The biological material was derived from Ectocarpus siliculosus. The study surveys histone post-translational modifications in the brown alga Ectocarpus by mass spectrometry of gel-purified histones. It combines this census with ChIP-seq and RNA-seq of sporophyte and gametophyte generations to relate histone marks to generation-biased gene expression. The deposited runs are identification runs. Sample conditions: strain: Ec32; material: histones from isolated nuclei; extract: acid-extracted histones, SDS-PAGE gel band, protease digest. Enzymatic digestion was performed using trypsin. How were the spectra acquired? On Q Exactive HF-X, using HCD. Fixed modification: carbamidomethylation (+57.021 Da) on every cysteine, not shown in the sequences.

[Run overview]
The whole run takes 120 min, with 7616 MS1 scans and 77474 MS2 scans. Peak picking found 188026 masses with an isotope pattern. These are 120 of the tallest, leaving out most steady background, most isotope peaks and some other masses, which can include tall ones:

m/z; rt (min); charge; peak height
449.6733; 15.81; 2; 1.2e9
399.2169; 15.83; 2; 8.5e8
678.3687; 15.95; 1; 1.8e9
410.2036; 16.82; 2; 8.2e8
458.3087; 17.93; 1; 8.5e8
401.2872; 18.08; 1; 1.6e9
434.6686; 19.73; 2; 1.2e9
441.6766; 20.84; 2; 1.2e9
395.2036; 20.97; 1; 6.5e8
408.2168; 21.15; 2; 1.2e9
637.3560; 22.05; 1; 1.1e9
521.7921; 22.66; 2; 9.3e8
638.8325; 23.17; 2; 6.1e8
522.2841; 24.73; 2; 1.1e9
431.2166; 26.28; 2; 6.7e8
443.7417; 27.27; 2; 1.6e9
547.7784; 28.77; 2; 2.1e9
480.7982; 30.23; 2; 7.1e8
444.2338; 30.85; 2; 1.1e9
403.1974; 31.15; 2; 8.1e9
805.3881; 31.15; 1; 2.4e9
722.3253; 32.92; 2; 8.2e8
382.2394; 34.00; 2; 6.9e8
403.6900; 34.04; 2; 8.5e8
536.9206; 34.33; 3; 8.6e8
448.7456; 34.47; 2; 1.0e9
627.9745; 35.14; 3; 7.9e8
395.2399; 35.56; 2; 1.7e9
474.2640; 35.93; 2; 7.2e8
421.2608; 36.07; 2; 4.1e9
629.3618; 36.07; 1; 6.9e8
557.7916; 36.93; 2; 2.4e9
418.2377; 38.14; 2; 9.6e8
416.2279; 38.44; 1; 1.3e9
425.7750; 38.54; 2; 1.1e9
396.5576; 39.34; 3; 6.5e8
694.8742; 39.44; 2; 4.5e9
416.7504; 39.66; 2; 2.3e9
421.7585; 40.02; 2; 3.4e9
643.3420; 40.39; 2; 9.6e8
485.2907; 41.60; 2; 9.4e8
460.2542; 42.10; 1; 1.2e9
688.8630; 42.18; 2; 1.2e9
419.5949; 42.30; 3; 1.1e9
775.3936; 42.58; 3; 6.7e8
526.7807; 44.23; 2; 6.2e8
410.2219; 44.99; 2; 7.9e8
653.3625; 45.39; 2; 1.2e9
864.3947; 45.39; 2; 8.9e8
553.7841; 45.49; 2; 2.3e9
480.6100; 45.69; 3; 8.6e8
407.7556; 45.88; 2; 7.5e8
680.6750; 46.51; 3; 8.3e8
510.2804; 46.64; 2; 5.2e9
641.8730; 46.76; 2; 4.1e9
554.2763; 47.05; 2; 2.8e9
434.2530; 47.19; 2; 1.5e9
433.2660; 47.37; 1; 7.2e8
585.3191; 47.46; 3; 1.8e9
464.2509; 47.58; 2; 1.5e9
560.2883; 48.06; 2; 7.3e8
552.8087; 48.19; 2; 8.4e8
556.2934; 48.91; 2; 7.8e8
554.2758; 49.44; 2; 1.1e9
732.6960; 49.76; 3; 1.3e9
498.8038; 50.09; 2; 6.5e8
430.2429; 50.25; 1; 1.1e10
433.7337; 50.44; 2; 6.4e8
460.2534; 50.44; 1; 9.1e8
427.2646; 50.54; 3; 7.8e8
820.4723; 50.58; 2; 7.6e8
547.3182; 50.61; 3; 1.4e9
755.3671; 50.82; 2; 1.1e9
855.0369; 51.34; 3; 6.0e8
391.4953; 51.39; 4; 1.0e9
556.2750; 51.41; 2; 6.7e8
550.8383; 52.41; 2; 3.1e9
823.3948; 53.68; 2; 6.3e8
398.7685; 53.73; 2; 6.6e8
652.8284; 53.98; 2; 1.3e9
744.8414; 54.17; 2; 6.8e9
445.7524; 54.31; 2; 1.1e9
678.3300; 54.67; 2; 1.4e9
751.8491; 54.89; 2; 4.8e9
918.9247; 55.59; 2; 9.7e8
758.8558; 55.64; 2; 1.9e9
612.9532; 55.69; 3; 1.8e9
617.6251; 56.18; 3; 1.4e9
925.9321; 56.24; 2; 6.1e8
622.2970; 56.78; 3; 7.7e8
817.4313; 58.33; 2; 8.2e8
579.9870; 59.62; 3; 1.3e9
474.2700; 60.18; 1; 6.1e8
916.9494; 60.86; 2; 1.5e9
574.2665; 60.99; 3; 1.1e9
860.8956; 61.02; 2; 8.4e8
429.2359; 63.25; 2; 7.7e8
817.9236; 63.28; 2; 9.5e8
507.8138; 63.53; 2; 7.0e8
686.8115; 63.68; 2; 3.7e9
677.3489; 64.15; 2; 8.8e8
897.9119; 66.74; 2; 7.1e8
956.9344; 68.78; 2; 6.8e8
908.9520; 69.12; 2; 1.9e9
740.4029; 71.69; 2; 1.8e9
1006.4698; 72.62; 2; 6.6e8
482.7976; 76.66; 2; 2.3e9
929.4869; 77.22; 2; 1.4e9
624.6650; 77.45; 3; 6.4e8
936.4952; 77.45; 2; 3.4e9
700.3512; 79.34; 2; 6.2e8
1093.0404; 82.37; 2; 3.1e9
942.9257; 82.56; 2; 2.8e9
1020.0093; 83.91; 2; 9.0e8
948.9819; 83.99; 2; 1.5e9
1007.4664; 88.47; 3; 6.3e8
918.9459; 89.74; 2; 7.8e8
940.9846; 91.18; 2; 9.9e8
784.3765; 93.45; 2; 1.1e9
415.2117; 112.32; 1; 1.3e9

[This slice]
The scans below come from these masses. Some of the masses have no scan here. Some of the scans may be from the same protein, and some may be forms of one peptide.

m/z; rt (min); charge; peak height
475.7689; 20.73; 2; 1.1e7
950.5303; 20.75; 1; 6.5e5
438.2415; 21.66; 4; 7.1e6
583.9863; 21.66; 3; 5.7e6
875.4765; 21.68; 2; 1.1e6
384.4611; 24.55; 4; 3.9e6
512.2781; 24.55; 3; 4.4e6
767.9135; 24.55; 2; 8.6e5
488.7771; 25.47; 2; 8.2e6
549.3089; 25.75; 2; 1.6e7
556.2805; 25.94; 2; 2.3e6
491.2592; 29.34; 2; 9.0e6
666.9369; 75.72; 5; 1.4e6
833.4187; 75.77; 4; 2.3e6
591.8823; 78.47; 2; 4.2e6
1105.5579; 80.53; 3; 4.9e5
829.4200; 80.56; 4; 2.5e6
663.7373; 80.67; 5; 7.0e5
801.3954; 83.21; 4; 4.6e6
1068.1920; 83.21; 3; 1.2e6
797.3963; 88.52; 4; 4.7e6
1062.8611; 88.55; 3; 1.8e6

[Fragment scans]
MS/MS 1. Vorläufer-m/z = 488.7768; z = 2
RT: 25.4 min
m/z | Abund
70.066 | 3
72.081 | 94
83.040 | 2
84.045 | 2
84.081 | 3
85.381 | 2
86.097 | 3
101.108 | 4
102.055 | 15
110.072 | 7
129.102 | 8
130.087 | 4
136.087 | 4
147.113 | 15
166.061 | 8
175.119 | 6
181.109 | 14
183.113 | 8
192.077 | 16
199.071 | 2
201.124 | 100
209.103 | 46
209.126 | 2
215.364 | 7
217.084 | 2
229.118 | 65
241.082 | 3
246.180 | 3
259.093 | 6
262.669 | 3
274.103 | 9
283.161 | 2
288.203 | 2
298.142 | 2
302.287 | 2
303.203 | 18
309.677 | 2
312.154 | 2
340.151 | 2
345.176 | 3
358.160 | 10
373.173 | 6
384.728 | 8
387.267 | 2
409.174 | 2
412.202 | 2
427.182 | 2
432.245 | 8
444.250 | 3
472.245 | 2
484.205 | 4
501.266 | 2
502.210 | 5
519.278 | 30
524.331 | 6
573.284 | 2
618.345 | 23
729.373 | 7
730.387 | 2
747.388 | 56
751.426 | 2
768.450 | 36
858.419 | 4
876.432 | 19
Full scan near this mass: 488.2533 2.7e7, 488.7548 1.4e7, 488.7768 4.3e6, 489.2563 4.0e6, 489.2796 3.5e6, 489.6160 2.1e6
Labelled peaks: y1 +R (175.119); y2 +L (288.203); y3 +V (387.267); y4 +H (524.331); y4^2 (262.669); y6 +PF (768.450); y6^2 (384.728); b2 +AH (209.103); b6^2 (345.176); y6-NH3 (751.426); a2 (181.109); Imm-P (70.066); Imm-V (72.081); Imm-L/I (86.097); Imm-H (110.072)
Peptide candidates:
  AHPFHVLR (0.95)

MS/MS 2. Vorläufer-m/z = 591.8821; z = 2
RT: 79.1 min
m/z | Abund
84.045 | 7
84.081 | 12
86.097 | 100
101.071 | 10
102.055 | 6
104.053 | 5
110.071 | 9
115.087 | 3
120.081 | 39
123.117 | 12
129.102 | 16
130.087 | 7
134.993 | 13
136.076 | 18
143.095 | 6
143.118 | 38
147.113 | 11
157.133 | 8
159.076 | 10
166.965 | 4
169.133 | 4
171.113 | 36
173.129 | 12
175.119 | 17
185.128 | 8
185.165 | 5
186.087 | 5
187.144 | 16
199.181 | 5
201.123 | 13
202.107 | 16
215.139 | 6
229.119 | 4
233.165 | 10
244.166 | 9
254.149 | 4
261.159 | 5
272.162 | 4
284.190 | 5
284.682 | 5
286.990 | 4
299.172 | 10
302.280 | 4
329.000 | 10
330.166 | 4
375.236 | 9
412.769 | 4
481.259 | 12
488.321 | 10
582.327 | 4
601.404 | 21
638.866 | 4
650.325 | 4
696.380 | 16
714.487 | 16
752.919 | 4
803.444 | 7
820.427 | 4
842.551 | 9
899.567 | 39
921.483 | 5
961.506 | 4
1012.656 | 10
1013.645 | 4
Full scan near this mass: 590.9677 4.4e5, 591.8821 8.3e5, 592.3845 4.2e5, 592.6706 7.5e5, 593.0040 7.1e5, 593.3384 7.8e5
Labelled peaks: y1 +R (175.119); y3 +SI (375.236); y4 +I (488.321); y5 +I (601.404); y6 +I (714.487); y7 +Q (842.551); y8 +G (899.567); y9 +I (1012.656); b2 +VA (171.113); y7-H2O^2 (412.769); a2 (143.118); internal-AI-CO (157.133); internal-IS-CO (173.129); internal-AI (185.128); internal-GQ (186.087); internal-IS (201.123); internal-IGQ (299.172); Imm-Q-NH3 (84.045); Imm-L/I (86.097); Imm-Q (101.071)
Peptide candidates:
  VAIGQIIISIR (0.99)

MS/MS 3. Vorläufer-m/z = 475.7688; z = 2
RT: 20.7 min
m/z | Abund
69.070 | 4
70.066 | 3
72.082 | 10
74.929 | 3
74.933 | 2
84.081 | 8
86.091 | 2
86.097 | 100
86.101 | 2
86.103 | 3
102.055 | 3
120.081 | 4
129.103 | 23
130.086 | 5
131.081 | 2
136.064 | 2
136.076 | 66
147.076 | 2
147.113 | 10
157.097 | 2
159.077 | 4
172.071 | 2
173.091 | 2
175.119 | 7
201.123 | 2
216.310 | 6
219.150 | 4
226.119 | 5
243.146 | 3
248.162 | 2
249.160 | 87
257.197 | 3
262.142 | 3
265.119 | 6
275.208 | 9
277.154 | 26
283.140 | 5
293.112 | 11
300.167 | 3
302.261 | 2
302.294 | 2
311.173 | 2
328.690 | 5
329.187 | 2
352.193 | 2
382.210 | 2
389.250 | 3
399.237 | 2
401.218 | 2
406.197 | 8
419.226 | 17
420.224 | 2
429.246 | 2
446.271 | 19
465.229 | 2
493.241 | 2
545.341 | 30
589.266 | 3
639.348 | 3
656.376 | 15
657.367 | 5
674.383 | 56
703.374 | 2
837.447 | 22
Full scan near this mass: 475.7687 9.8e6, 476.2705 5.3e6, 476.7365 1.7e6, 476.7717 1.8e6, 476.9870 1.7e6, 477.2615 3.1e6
Labelled peaks: y1 +K (147.113); y2 +K (275.208); y3 +N (389.250); y4 +G (446.271); y5 +V (545.341); y6 +E (674.383); y7 +Y (837.447); y7^2 (419.226); b2 +IY (277.154); b3 +E (406.197); y1-H2O (129.103); y1-NH3 (130.086); y2-H2O (257.197); y4-NH3 (429.246); y6-H2O (656.376); y6-H2O^2 (328.690); a2 (249.160); internal-VG (157.097); internal-GN (172.071); internal-NK (243.146); internal-YE-CO (265.119); internal-YE (293.112); internal-GNK (300.167); internal-VGNK (399.237); Imm-V (72.082); Imm-K-NH3 (84.081); Imm-L/I (86.097); Imm-E (102.055); Imm-Y (136.076)
Peptide candidates:
  IYEVGNKK (0.99)

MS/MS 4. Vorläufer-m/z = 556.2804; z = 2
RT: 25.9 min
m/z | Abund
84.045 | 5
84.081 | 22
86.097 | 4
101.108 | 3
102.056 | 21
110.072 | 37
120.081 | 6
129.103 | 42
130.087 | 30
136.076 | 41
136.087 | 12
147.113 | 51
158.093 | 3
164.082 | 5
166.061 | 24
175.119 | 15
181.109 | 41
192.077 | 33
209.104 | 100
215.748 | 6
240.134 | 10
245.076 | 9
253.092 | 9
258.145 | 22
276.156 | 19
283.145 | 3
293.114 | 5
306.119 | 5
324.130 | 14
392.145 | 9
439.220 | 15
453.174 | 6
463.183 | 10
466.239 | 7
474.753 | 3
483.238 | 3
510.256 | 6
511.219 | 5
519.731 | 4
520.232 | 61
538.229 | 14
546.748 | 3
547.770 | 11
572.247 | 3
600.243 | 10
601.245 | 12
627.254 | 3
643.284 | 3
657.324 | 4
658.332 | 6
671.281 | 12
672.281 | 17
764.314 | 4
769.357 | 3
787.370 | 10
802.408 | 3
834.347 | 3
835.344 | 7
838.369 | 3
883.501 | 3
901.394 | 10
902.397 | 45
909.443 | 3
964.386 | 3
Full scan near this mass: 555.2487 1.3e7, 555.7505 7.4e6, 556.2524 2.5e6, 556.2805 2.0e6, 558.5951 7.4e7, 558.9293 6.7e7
Labelled peaks: no ion series assigned
Peptide candidates: unidentified
A peptide near this m/z would explain some peaks: AHDEFAYEK, charge 2, m/z 555.25; its peaks: y1 (147.113); b2 (209.104); y2 (276.156); b3 (324.130); y3 (439.220); b4 (453.174); y4 (510.256); b5 (600.243); y5 (657.324); b6 (671.281); b7 (834.347); y7 (901.394)

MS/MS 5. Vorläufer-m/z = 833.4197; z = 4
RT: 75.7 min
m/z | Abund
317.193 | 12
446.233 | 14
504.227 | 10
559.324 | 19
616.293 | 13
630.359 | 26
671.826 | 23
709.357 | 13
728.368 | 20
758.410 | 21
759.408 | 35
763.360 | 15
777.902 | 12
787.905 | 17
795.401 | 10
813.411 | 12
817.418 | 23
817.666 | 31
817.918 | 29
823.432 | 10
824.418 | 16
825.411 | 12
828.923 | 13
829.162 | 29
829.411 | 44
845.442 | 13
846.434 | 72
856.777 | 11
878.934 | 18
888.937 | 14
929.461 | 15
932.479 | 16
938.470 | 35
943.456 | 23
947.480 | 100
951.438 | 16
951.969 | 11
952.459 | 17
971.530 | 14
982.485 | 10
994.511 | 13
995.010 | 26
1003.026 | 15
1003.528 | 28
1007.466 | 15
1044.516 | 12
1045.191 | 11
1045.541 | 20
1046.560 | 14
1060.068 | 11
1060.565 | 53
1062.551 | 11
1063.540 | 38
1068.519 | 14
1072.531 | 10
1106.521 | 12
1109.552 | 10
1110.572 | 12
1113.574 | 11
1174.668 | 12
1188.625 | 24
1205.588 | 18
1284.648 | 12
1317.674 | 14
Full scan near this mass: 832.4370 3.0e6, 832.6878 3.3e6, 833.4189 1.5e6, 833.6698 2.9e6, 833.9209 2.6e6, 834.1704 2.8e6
Labelled peaks: y3 +AAR (317.193); y4 +E (446.233); y5 +L (559.324); y6 +A (630.359); y7 +E (759.408); y8 +S (846.434); y9 +T (947.480); y10 +L (1060.565); y11 +Q (1188.625); y12 +E (1317.674); y14^2 +EK (787.905); y16^2 +SD (888.937); y17^2 +V (938.470); y18^2 +L (995.010); y19^2 +H (1063.540); y19^3 (709.357); y22^3 +M(+15.99)VV (824.418); y23^2 +P (1284.648); y23^3 (856.777); y26^3 +DDF (982.485); y28^3 +SV (1044.516); b6 (616.293); b7 +F (763.360); b9^2 +PM(+15.99) (504.227); b10 +V (1106.521); b11 +V (1205.588); b12^2 +H (671.826); b13^2 +L (728.368); b14^2 +V (777.902); b16^2 +SD (878.934); b17^2 +E (943.456); b21^3 (795.401); y8-NH3 (829.411); y9-H2O (929.461); precursor-CH4SO^4 (817.418); precursor-H2O^4 (828.923); precursor-NH3^4 (829.162); precursor-CH4SO^4 isotope (817.666); precursor-CH4SO^4 2nd isotope (817.918)
Peptide candidates:
  KASVDDFPM(+15.99)VVHLVSDEKEQLTSEALEAAR (0.99)

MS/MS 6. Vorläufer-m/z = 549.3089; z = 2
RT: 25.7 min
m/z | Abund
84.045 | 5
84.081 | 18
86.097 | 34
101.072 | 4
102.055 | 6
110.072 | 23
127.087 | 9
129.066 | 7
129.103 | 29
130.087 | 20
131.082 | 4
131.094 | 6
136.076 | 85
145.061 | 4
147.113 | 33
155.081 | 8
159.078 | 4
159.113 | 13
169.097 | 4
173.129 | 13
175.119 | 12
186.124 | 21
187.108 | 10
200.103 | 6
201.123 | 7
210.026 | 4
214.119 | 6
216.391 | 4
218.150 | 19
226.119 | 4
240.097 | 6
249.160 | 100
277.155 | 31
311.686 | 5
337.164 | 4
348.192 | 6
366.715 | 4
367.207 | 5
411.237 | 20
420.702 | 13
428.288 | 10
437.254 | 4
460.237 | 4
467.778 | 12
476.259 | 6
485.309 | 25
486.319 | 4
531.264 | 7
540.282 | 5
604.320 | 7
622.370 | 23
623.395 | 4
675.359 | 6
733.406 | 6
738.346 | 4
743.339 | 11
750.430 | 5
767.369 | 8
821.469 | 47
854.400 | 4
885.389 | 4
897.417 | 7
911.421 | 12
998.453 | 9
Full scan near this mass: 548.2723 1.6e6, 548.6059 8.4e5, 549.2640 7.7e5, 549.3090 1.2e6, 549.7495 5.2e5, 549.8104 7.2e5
Labelled peaks: y1 +K (147.113); y2 +A (218.150); y4 +PL (428.288); y5 +G (485.309); y6 +H (622.370); y6^2 (311.686); y7 +Q (750.430); y8 +A (821.469); y8^2 (411.237); y9^2 +I (467.778); b2 +YI (277.155); b3 +A (348.192); y1-H2O (129.103); y1-NH3 (130.087); y2-NH3 (201.123); y7-NH3 (733.406); y7-NH3^2 (367.207); a2 (249.160); internal-GP-CO (127.087); internal-GP (155.081); internal-AQ (200.103); internal-AQH (337.164); Imm-Q-NH3 (84.045); Imm-K-NH3 (84.081); Imm-L/I (86.097); Imm-Q (101.072); Imm-H (110.072); Imm-Y (136.076)
Peptide candidates:
  YIAQHGPLAK (0.99)
Probable co-eluting peptide: VSGSGSADYVR, charge 2, m/z 549.26; its peaks: y1 (175.119); b2 (187.108); y3 (437.254); y7 (767.369); y8 (854.400); y9 (911.421); y10 (998.453)

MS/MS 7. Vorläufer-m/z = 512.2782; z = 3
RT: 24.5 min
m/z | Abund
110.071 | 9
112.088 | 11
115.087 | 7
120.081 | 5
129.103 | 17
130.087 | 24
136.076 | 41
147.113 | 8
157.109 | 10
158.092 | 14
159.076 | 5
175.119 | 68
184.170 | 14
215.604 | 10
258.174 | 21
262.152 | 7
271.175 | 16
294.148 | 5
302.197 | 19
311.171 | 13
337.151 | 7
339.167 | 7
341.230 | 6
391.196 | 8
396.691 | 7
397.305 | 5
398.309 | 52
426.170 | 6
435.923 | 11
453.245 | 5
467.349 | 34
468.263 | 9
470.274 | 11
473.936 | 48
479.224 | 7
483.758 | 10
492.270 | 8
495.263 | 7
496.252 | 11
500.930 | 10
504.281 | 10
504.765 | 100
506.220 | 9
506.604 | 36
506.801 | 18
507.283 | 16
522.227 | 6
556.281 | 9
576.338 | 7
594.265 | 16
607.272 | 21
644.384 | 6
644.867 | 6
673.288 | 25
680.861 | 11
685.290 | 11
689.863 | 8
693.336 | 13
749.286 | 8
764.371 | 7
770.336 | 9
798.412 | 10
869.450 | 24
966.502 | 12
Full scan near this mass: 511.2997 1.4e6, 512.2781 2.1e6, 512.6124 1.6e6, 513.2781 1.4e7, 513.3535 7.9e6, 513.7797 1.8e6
Labelled peaks: y1 +R (175.119); y4^2 +ALR (258.174); y5 +E (644.384); y9^2 (506.801); y11^3 +HR (435.923); y12^3 +N (473.936); b7^2 (396.691); b12^2 (680.861); y1-H2O (157.109); y1-NH3 (158.092); y10-NH3^2 (576.338); y11-NH3^2 (644.867); precursor-NH3^3 (506.604); internal-ALR (341.230); internal-EALR (470.274); internal-HRPT (492.270); Imm-H (110.071); Imm-R-NH3 (112.088)
Peptide candidates:
  DNHRPTAVEALRR (0.90)

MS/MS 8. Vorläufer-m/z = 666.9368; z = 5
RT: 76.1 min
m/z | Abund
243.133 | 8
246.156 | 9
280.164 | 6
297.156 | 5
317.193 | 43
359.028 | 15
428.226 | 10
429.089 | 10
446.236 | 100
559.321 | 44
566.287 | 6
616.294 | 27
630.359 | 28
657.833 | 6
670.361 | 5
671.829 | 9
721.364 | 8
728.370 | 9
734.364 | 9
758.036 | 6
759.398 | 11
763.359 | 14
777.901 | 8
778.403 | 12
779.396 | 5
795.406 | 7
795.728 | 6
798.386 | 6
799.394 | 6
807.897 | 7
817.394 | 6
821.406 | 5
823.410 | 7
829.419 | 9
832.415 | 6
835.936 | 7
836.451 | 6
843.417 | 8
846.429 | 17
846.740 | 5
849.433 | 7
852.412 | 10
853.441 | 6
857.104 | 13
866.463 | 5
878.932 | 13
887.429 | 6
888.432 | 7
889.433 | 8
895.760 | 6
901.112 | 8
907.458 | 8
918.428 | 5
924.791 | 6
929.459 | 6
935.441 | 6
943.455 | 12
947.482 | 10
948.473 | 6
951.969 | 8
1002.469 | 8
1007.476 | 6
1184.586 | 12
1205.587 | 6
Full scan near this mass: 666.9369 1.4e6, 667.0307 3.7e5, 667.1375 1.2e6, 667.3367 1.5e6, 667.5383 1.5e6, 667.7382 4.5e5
The same neutral mass as scan 5, at another charge and at about the same time. Shared peaks include that scan's b21^3, y3, y4, y5, y6, y7, y8 and y9.
Labelled peaks: y2 +AR (246.156); y3 +A (317.193); y4 +E (446.236); y5 +L (559.321); y5^2 (280.164); y6 +A (630.359); y7 +E (759.398); y8 +S (846.429); y9 +T (947.482); b6 (616.294); b7 +F (763.359); b11 (1205.587); b12^2 +H (671.829); b13^2 +L (728.370); b14^2 +V (777.901); b16^2 +SD (878.932); b17^2 +E (943.455); b21^3 (795.406); b24^3 +TSE (901.112); b25^3 +A (924.791); y4-H2O (428.226); y14-NH3^2 (779.396); internal-LE (243.133); b14^2 isotope (778.403)
Peptide candidates:
  KASVDDFPM(+15.99)VVHLVSDEKEQLTSEALEAAR (0.99)

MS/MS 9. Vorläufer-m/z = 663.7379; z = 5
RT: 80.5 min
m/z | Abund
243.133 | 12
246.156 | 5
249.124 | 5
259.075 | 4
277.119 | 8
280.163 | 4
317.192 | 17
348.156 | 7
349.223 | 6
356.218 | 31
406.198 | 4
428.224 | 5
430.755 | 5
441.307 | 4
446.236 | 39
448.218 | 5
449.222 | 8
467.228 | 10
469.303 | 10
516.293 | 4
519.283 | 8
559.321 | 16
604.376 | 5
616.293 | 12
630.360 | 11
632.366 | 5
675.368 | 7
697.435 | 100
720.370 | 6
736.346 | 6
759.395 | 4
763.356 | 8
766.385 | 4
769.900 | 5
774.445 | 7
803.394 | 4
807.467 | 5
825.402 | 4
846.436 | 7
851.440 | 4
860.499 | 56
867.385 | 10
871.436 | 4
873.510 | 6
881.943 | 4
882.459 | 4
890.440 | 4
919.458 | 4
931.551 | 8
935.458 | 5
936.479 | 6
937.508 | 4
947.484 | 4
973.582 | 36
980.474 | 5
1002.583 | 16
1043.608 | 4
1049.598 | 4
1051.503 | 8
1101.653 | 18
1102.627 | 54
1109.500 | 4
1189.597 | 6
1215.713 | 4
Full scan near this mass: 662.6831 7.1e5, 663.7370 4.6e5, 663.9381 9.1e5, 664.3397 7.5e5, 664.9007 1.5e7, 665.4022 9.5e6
Compared with scan 8, this peptide measures about 15.99 Da lighter. Recurring here: that scan's y3, y4, y5, y5^2, y6, y7, y8 and y9. Shifted by that mass, divided by the ion's charge: that scan's b11 to 1189.597, b13^2 to 720.370, b14^2 to 769.900, b17^2 to 935.458, b25^3 to 919.458.
Labelled peaks: y2 +AR (246.156); y3 +A (317.192); y4 +E (446.236); y5 +L (559.321); y5^2 (280.163); y6 +A (630.360); y7 +E (759.395); y8 +S (846.436); y9 +T (947.484); y23^3 (851.440); b6 (616.293); b7 +F (763.356); b11 (1189.597); b13^2 +HL (720.370); b14^2 +V (769.900); b17^2 +SDE (935.458); b25^3 (919.458); y4-H2O (428.224)
Peptide candidates:
  KASVDDFPMVVHLVSDEKEQLTSEALEAAR (0.90)

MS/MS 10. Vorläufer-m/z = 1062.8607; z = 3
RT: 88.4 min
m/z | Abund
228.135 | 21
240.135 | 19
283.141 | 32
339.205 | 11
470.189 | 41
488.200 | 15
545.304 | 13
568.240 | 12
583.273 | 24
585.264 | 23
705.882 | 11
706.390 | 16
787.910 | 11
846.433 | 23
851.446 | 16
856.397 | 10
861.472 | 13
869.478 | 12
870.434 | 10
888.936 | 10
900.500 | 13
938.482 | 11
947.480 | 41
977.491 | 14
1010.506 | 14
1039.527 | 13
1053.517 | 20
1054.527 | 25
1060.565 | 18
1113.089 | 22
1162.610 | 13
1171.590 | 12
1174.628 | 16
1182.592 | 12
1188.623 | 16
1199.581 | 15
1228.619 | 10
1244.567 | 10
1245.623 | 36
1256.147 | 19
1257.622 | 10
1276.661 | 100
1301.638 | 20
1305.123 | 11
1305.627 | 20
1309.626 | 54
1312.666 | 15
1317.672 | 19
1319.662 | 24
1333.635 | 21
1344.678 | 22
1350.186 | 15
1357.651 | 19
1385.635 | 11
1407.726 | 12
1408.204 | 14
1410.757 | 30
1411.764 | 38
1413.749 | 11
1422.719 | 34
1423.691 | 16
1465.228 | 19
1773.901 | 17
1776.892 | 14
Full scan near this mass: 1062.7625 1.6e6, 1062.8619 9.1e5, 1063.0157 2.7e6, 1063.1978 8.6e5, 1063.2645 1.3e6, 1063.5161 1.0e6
Against scan 9, this peptide measures about 128.09 Da lighter. The peaks in common include scan 9's y8 and y9. Shifted by that mass: that scan's b6 to 488.200 (b5 here).
Labelled peaks: y8 (846.433); y9 +T (947.480); y10 +L (1060.565); y11 +Q (1188.623); y12 +E (1317.672); y14^2 +EK (787.910); y16 +SD (1776.892); y16^2 (888.936); y17^2 +V (938.482); y20^2 +VHL (1113.089); y21^2 +V (1162.610); y23^2 +PM (1276.661); y24^2 +F (1350.186); y25^2 +D (1407.726); y26^2 +D (1465.228); b5 (488.200); y11-NH3 (1171.590); y19-H2O^2 (1054.527); b3-H2O (240.135); b5-H2O (470.189); b24-H2O^2 (1305.627)
Peptide candidates:
  ASVDDFPMVVHLVSDEKEQLTSEALEAAR (0.99)

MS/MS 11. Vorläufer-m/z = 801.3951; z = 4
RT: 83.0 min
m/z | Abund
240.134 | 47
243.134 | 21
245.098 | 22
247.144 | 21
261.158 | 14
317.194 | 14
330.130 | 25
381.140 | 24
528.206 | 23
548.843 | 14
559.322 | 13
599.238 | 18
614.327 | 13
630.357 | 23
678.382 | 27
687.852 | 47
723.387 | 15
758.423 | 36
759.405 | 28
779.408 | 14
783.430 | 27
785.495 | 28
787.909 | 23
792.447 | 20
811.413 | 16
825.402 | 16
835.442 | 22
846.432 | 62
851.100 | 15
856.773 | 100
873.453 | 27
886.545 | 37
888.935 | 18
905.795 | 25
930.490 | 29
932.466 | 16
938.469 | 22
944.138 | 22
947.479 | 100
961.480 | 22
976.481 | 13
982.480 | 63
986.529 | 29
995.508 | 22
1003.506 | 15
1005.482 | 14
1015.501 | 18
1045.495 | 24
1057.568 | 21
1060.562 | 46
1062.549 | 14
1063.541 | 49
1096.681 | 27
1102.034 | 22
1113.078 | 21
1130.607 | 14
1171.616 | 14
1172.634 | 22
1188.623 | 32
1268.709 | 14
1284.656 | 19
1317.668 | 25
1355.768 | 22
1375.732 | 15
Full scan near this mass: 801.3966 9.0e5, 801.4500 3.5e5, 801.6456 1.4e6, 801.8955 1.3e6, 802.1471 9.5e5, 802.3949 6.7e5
Compared with scan 10, this peptide measures about 15.99 Da heavier. The peaks in common include scan 10's y9, y10, y11, y12, y14^2, y16^2, y17^2 and y20^2. Shifted by that mass, divided by the ion's charge: that scan's y23^2 to 1284.656.
Labelled peaks: y3 +AAR (317.194); y5 +LE (559.322); y6 +A (630.357); y7 +E (759.405); y8 +S (846.432); y9 +T (947.479); y10 +L (1060.562); y11 +Q (1188.623); y12 +E (1317.668); y13^2 +K (723.387); y14^2 +E (787.909); y16^2 +SD (888.935); y17^2 +V (938.469); y19^2 +HL (1063.541); y20^2 +V (1113.078); y23^2 +PM(+15.99)V (1284.656); y23^3 (856.773); y24^3 +F (905.795); y25^3 +D (944.138); y26^3 +D (982.480); y27^3 +V (1015.501); b3-H2O (240.134); internal-LE (243.134); internal-PM(+15.99) (245.098); internal-VDD (330.130)
Peptide candidates:
  ASVDDFPM(+15.99)VVHLVSDEKEQLTSEALEAAR (0.99)

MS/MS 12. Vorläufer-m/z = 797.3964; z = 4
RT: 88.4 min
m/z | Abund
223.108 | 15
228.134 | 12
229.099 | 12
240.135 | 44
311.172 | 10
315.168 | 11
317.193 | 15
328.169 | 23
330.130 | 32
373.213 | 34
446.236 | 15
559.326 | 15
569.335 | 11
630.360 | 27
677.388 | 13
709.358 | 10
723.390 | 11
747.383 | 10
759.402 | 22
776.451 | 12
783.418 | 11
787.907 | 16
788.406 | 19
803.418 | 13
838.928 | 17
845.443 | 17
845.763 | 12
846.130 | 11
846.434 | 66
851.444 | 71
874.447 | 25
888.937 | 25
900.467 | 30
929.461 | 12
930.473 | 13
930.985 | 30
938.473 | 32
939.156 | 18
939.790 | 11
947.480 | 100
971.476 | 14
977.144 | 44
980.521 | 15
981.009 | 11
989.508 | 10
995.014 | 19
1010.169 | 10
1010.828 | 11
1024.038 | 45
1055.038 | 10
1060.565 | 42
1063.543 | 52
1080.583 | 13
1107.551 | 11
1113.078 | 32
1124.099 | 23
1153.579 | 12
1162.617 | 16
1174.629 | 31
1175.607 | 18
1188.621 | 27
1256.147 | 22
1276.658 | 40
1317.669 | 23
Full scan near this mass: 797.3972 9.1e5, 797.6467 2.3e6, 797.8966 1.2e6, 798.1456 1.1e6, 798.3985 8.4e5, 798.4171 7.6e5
Same neutral mass as scan 10, in a different charge state and at about the same time. Recurring here: that scan's y11, y12, y14^2, y16^2, y17^2, y20^2, y21^2 and y23^2.
Labelled peaks: y3 +AAR (317.193); y4 +E (446.236); y5 +L (559.326); y6 +A (630.360); y7 +E (759.402); y8 +S (846.434); y9 +T (947.480); y10 +L (1060.565); y11 +Q (1188.621); y12 +E (1317.669); y13^2 +K (723.390); y14^2 +E (787.907); y16^2 +SD (888.937); y17^2 +V (938.473); y18^2 +L (995.014); y19^2 +H (1063.543); y19^3 (709.358); y20^2 +V (1113.078); y21^2 +V (1162.617); y23^2 +PM (1276.658); y23^3 (851.444); y24^3 +F (900.467); y26^3 +DD (977.144); y27^3 +V (1010.169); y9-H2O (929.461); y19-NH3^2 (1055.038); b3-H2O (240.135); internal-PMV (328.169); internal-VDD (330.130); y14^2 isotope (788.406); y9-H2O isotope (930.473)
Peptide candidates:
  ASVDDFPMVVHLVSDEKEQLTSEALEAAR (0.99)

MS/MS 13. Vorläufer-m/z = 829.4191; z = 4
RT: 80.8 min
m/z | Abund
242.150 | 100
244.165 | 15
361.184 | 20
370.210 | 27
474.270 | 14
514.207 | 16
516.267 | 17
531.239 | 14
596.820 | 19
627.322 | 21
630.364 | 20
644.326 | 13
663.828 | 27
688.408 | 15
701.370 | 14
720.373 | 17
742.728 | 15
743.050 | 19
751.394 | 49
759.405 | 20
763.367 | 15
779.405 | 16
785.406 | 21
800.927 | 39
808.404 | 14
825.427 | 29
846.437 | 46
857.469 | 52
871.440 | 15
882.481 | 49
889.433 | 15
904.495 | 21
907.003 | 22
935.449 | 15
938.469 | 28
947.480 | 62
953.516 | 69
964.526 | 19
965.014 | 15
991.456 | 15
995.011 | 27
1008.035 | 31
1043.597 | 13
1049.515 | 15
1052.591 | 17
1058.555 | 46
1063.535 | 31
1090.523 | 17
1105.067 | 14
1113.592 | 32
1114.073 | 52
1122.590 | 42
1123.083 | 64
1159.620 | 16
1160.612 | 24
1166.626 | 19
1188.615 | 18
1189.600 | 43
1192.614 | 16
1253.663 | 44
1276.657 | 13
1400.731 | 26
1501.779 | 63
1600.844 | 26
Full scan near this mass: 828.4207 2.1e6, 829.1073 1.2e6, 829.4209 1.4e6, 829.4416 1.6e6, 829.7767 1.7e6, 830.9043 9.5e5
Same neutral mass as scan 9, in a different charge state and at about the same time. The peaks in common include scan 9's b7, b11, b13^2, b17^2, y6, y7, y8 and y9.
Labelled peaks: y6 (630.364); y7 +E (759.405); y8 +S (846.437); y9 +T (947.480); y11 +QL (1188.615); y17^2 (938.469); y18^2 +L (995.011); y19^2 +H (1063.535); y23^2 (1276.657); b7 (763.367); b9 +PM (991.456); b10 +V (1090.523); b11 +V (1189.600); b12^2 +H (663.828); b13^2 +L (720.373); b17^2 (935.449); y14-NH3^2 (779.405)
Peptide candidates:
  KASVDDFPMVVHLVSDEKEQLTSEALEAAR (0.90)

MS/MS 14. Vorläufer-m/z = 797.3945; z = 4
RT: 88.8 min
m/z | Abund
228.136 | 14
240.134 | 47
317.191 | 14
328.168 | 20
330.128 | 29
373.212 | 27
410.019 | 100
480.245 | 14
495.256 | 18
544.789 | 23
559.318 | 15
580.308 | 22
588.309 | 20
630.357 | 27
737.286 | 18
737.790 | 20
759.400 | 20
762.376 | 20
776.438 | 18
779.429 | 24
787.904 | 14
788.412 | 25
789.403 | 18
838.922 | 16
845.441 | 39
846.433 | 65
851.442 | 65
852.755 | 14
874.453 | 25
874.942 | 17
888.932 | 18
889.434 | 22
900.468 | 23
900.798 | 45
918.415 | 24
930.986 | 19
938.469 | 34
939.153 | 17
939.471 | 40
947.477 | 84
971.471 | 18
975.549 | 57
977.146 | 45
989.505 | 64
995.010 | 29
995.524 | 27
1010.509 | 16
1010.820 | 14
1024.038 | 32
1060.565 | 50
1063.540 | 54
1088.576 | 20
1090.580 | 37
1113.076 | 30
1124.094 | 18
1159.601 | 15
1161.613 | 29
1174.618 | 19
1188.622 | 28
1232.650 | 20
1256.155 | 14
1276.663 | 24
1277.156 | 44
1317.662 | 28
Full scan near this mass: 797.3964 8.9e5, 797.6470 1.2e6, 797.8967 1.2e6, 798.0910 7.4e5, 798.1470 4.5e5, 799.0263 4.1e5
Same precursor as scan 12 and at about the same time. The peaks in common include that scan's y17^2, y18^2, y19^2, y20^2, y23^2, y23^3, y24^3 and y26^3.
Labelled peaks: y3 +AAR (317.191); y5 +LE (559.318); y6 +A (630.357); y7 +E (759.400); y8 +S (846.433); y9 +T (947.477); y10 +L (1060.565); y11 +Q (1188.622); y12 +E (1317.662); y14^2 +EK (787.904); y16^2 +SD (888.932); y17^2 +V (938.469); y18^2 +L (995.010); y19^2 +H (1063.540); y20^2 +V (1113.076); y23^2 +PMV (1276.663); y23^3 (851.442); y24^3 +F (900.468); y26^3 +DD (977.146); b3-H2O (240.134); internal-PMV (328.168); internal-VDD (330.128); y14^2 isotope (788.412); y16^2 isotope (889.434); y24^3 isotope (900.798); y23^2 isotope (1277.156)
Peptide candidates:
  ASVDDFPMVVHLVSDEKEQLTSEALEAAR (0.99)

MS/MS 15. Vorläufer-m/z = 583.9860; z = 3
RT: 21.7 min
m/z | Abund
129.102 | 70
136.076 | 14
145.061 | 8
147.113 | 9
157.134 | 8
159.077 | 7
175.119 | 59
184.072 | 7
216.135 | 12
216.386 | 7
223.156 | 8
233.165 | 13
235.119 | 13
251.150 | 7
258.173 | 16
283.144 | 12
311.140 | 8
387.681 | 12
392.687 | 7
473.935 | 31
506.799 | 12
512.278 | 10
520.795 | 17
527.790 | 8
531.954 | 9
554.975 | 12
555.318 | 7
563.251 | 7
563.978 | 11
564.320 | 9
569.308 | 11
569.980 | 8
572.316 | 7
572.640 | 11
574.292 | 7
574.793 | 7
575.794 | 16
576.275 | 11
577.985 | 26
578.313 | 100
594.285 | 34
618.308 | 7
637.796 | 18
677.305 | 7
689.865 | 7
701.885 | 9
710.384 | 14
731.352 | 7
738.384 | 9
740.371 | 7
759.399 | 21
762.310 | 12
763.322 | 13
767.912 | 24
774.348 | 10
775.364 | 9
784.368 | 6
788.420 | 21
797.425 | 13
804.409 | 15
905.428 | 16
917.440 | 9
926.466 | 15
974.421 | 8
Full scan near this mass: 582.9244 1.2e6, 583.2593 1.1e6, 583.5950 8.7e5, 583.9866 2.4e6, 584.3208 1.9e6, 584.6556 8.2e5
Against scan 7, this peptide measures about 215.12 Da heavier. Recurring here: scan 7's y1, y4^2, y9^2 and y12^3. Moved by the same mass, divided by the ion's charge: scan 7's b12^2 to 788.420 (b14^2 here).
Labelled peaks: y1 +R (175.119); y4^2 +ALR (258.173); y9^2 (506.799); y12^3 +NHR (473.935); y13^2 +D (767.912); y13^3 (512.278); y14^3 +K (554.975); b2 +SK (216.135); b11^2 (618.308); b14^2 +ALR (788.420); y12-NH3^2 (701.885); y13-NH3^2 (759.399); precursor-H2O^3 (577.985); precursor-NH3^3 (578.313)
Peptide candidates:
  SKDNHRPTAVEALRR (0.90)

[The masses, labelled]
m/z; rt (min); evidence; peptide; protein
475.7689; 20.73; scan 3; IYEVGNKK; Uncharacterized protein (D8LFF2)
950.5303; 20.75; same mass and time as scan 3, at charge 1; IYEVGNKK; Uncharacterized protein (D8LFF2)
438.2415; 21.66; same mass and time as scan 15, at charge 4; SKDNHRPTAVEALRR; Uncharacterized protein (D8LFF2)
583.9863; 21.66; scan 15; SKDNHRPTAVEALRR; Uncharacterized protein (D8LFF2)
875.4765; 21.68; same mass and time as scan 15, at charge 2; SKDNHRPTAVEALRR; Uncharacterized protein (D8LFF2)
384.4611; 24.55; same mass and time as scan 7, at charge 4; DNHRPTAVEALRR; Uncharacterized protein (D8LFF2)
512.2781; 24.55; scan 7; DNHRPTAVEALRR; Uncharacterized protein (D8LFF2)
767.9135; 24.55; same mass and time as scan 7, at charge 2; DNHRPTAVEALRR; Uncharacterized protein (D8LFF2)
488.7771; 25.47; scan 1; AHPFHVLR; Uncharacterized protein (D8LFF2)
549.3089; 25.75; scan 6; YIAQHGPLAK; Uncharacterized protein (D8LFF2)
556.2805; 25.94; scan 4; unknown; -
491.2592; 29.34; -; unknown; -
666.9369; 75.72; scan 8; KASVDDFPM(+15.99)VVHLVSDEKEQLTSEALEAAR; Uncharacterized protein (D8LFF2)
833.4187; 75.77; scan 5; KASVDDFPM(+15.99)VVHLVSDEKEQLTSEALEAAR; Uncharacterized protein (D8LFF2)
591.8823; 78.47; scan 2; VAIGQIIISIR; Uncharacterized protein (D8LFF2)
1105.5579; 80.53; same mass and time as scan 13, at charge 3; KASVDDFPMVVHLVSDEKEQLTSEALEAAR; Uncharacterized protein (D8LFF2)
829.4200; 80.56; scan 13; KASVDDFPMVVHLVSDEKEQLTSEALEAAR; Uncharacterized protein (D8LFF2)
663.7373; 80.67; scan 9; KASVDDFPMVVHLVSDEKEQLTSEALEAAR; Uncharacterized protein (D8LFF2)
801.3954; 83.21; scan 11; ASVDDFPM(+15.99)VVHLVSDEKEQLTSEALEAAR; Uncharacterized protein (D8LFF2)
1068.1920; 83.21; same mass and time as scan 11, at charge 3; ASVDDFPM(+15.99)VVHLVSDEKEQLTSEALEAAR; Uncharacterized protein (D8LFF2)
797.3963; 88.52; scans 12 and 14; ASVDDFPMVVHLVSDEKEQLTSEALEAAR; Uncharacterized protein (D8LFF2)
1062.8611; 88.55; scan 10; ASVDDFPMVVHLVSDEKEQLTSEALEAAR; Uncharacterized protein (D8LFF2)

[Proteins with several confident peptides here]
- Scans 1, 2, 3, 5, 6, 7, 8, 9, 10, 11, 12, 13, 14 and 15: 8 peptides of Uncharacterized protein (Esi_0148_0063, D8LFF2). These scans cover residues 33-69, 91-98, 129-154 and 199-208 of its 211 residues.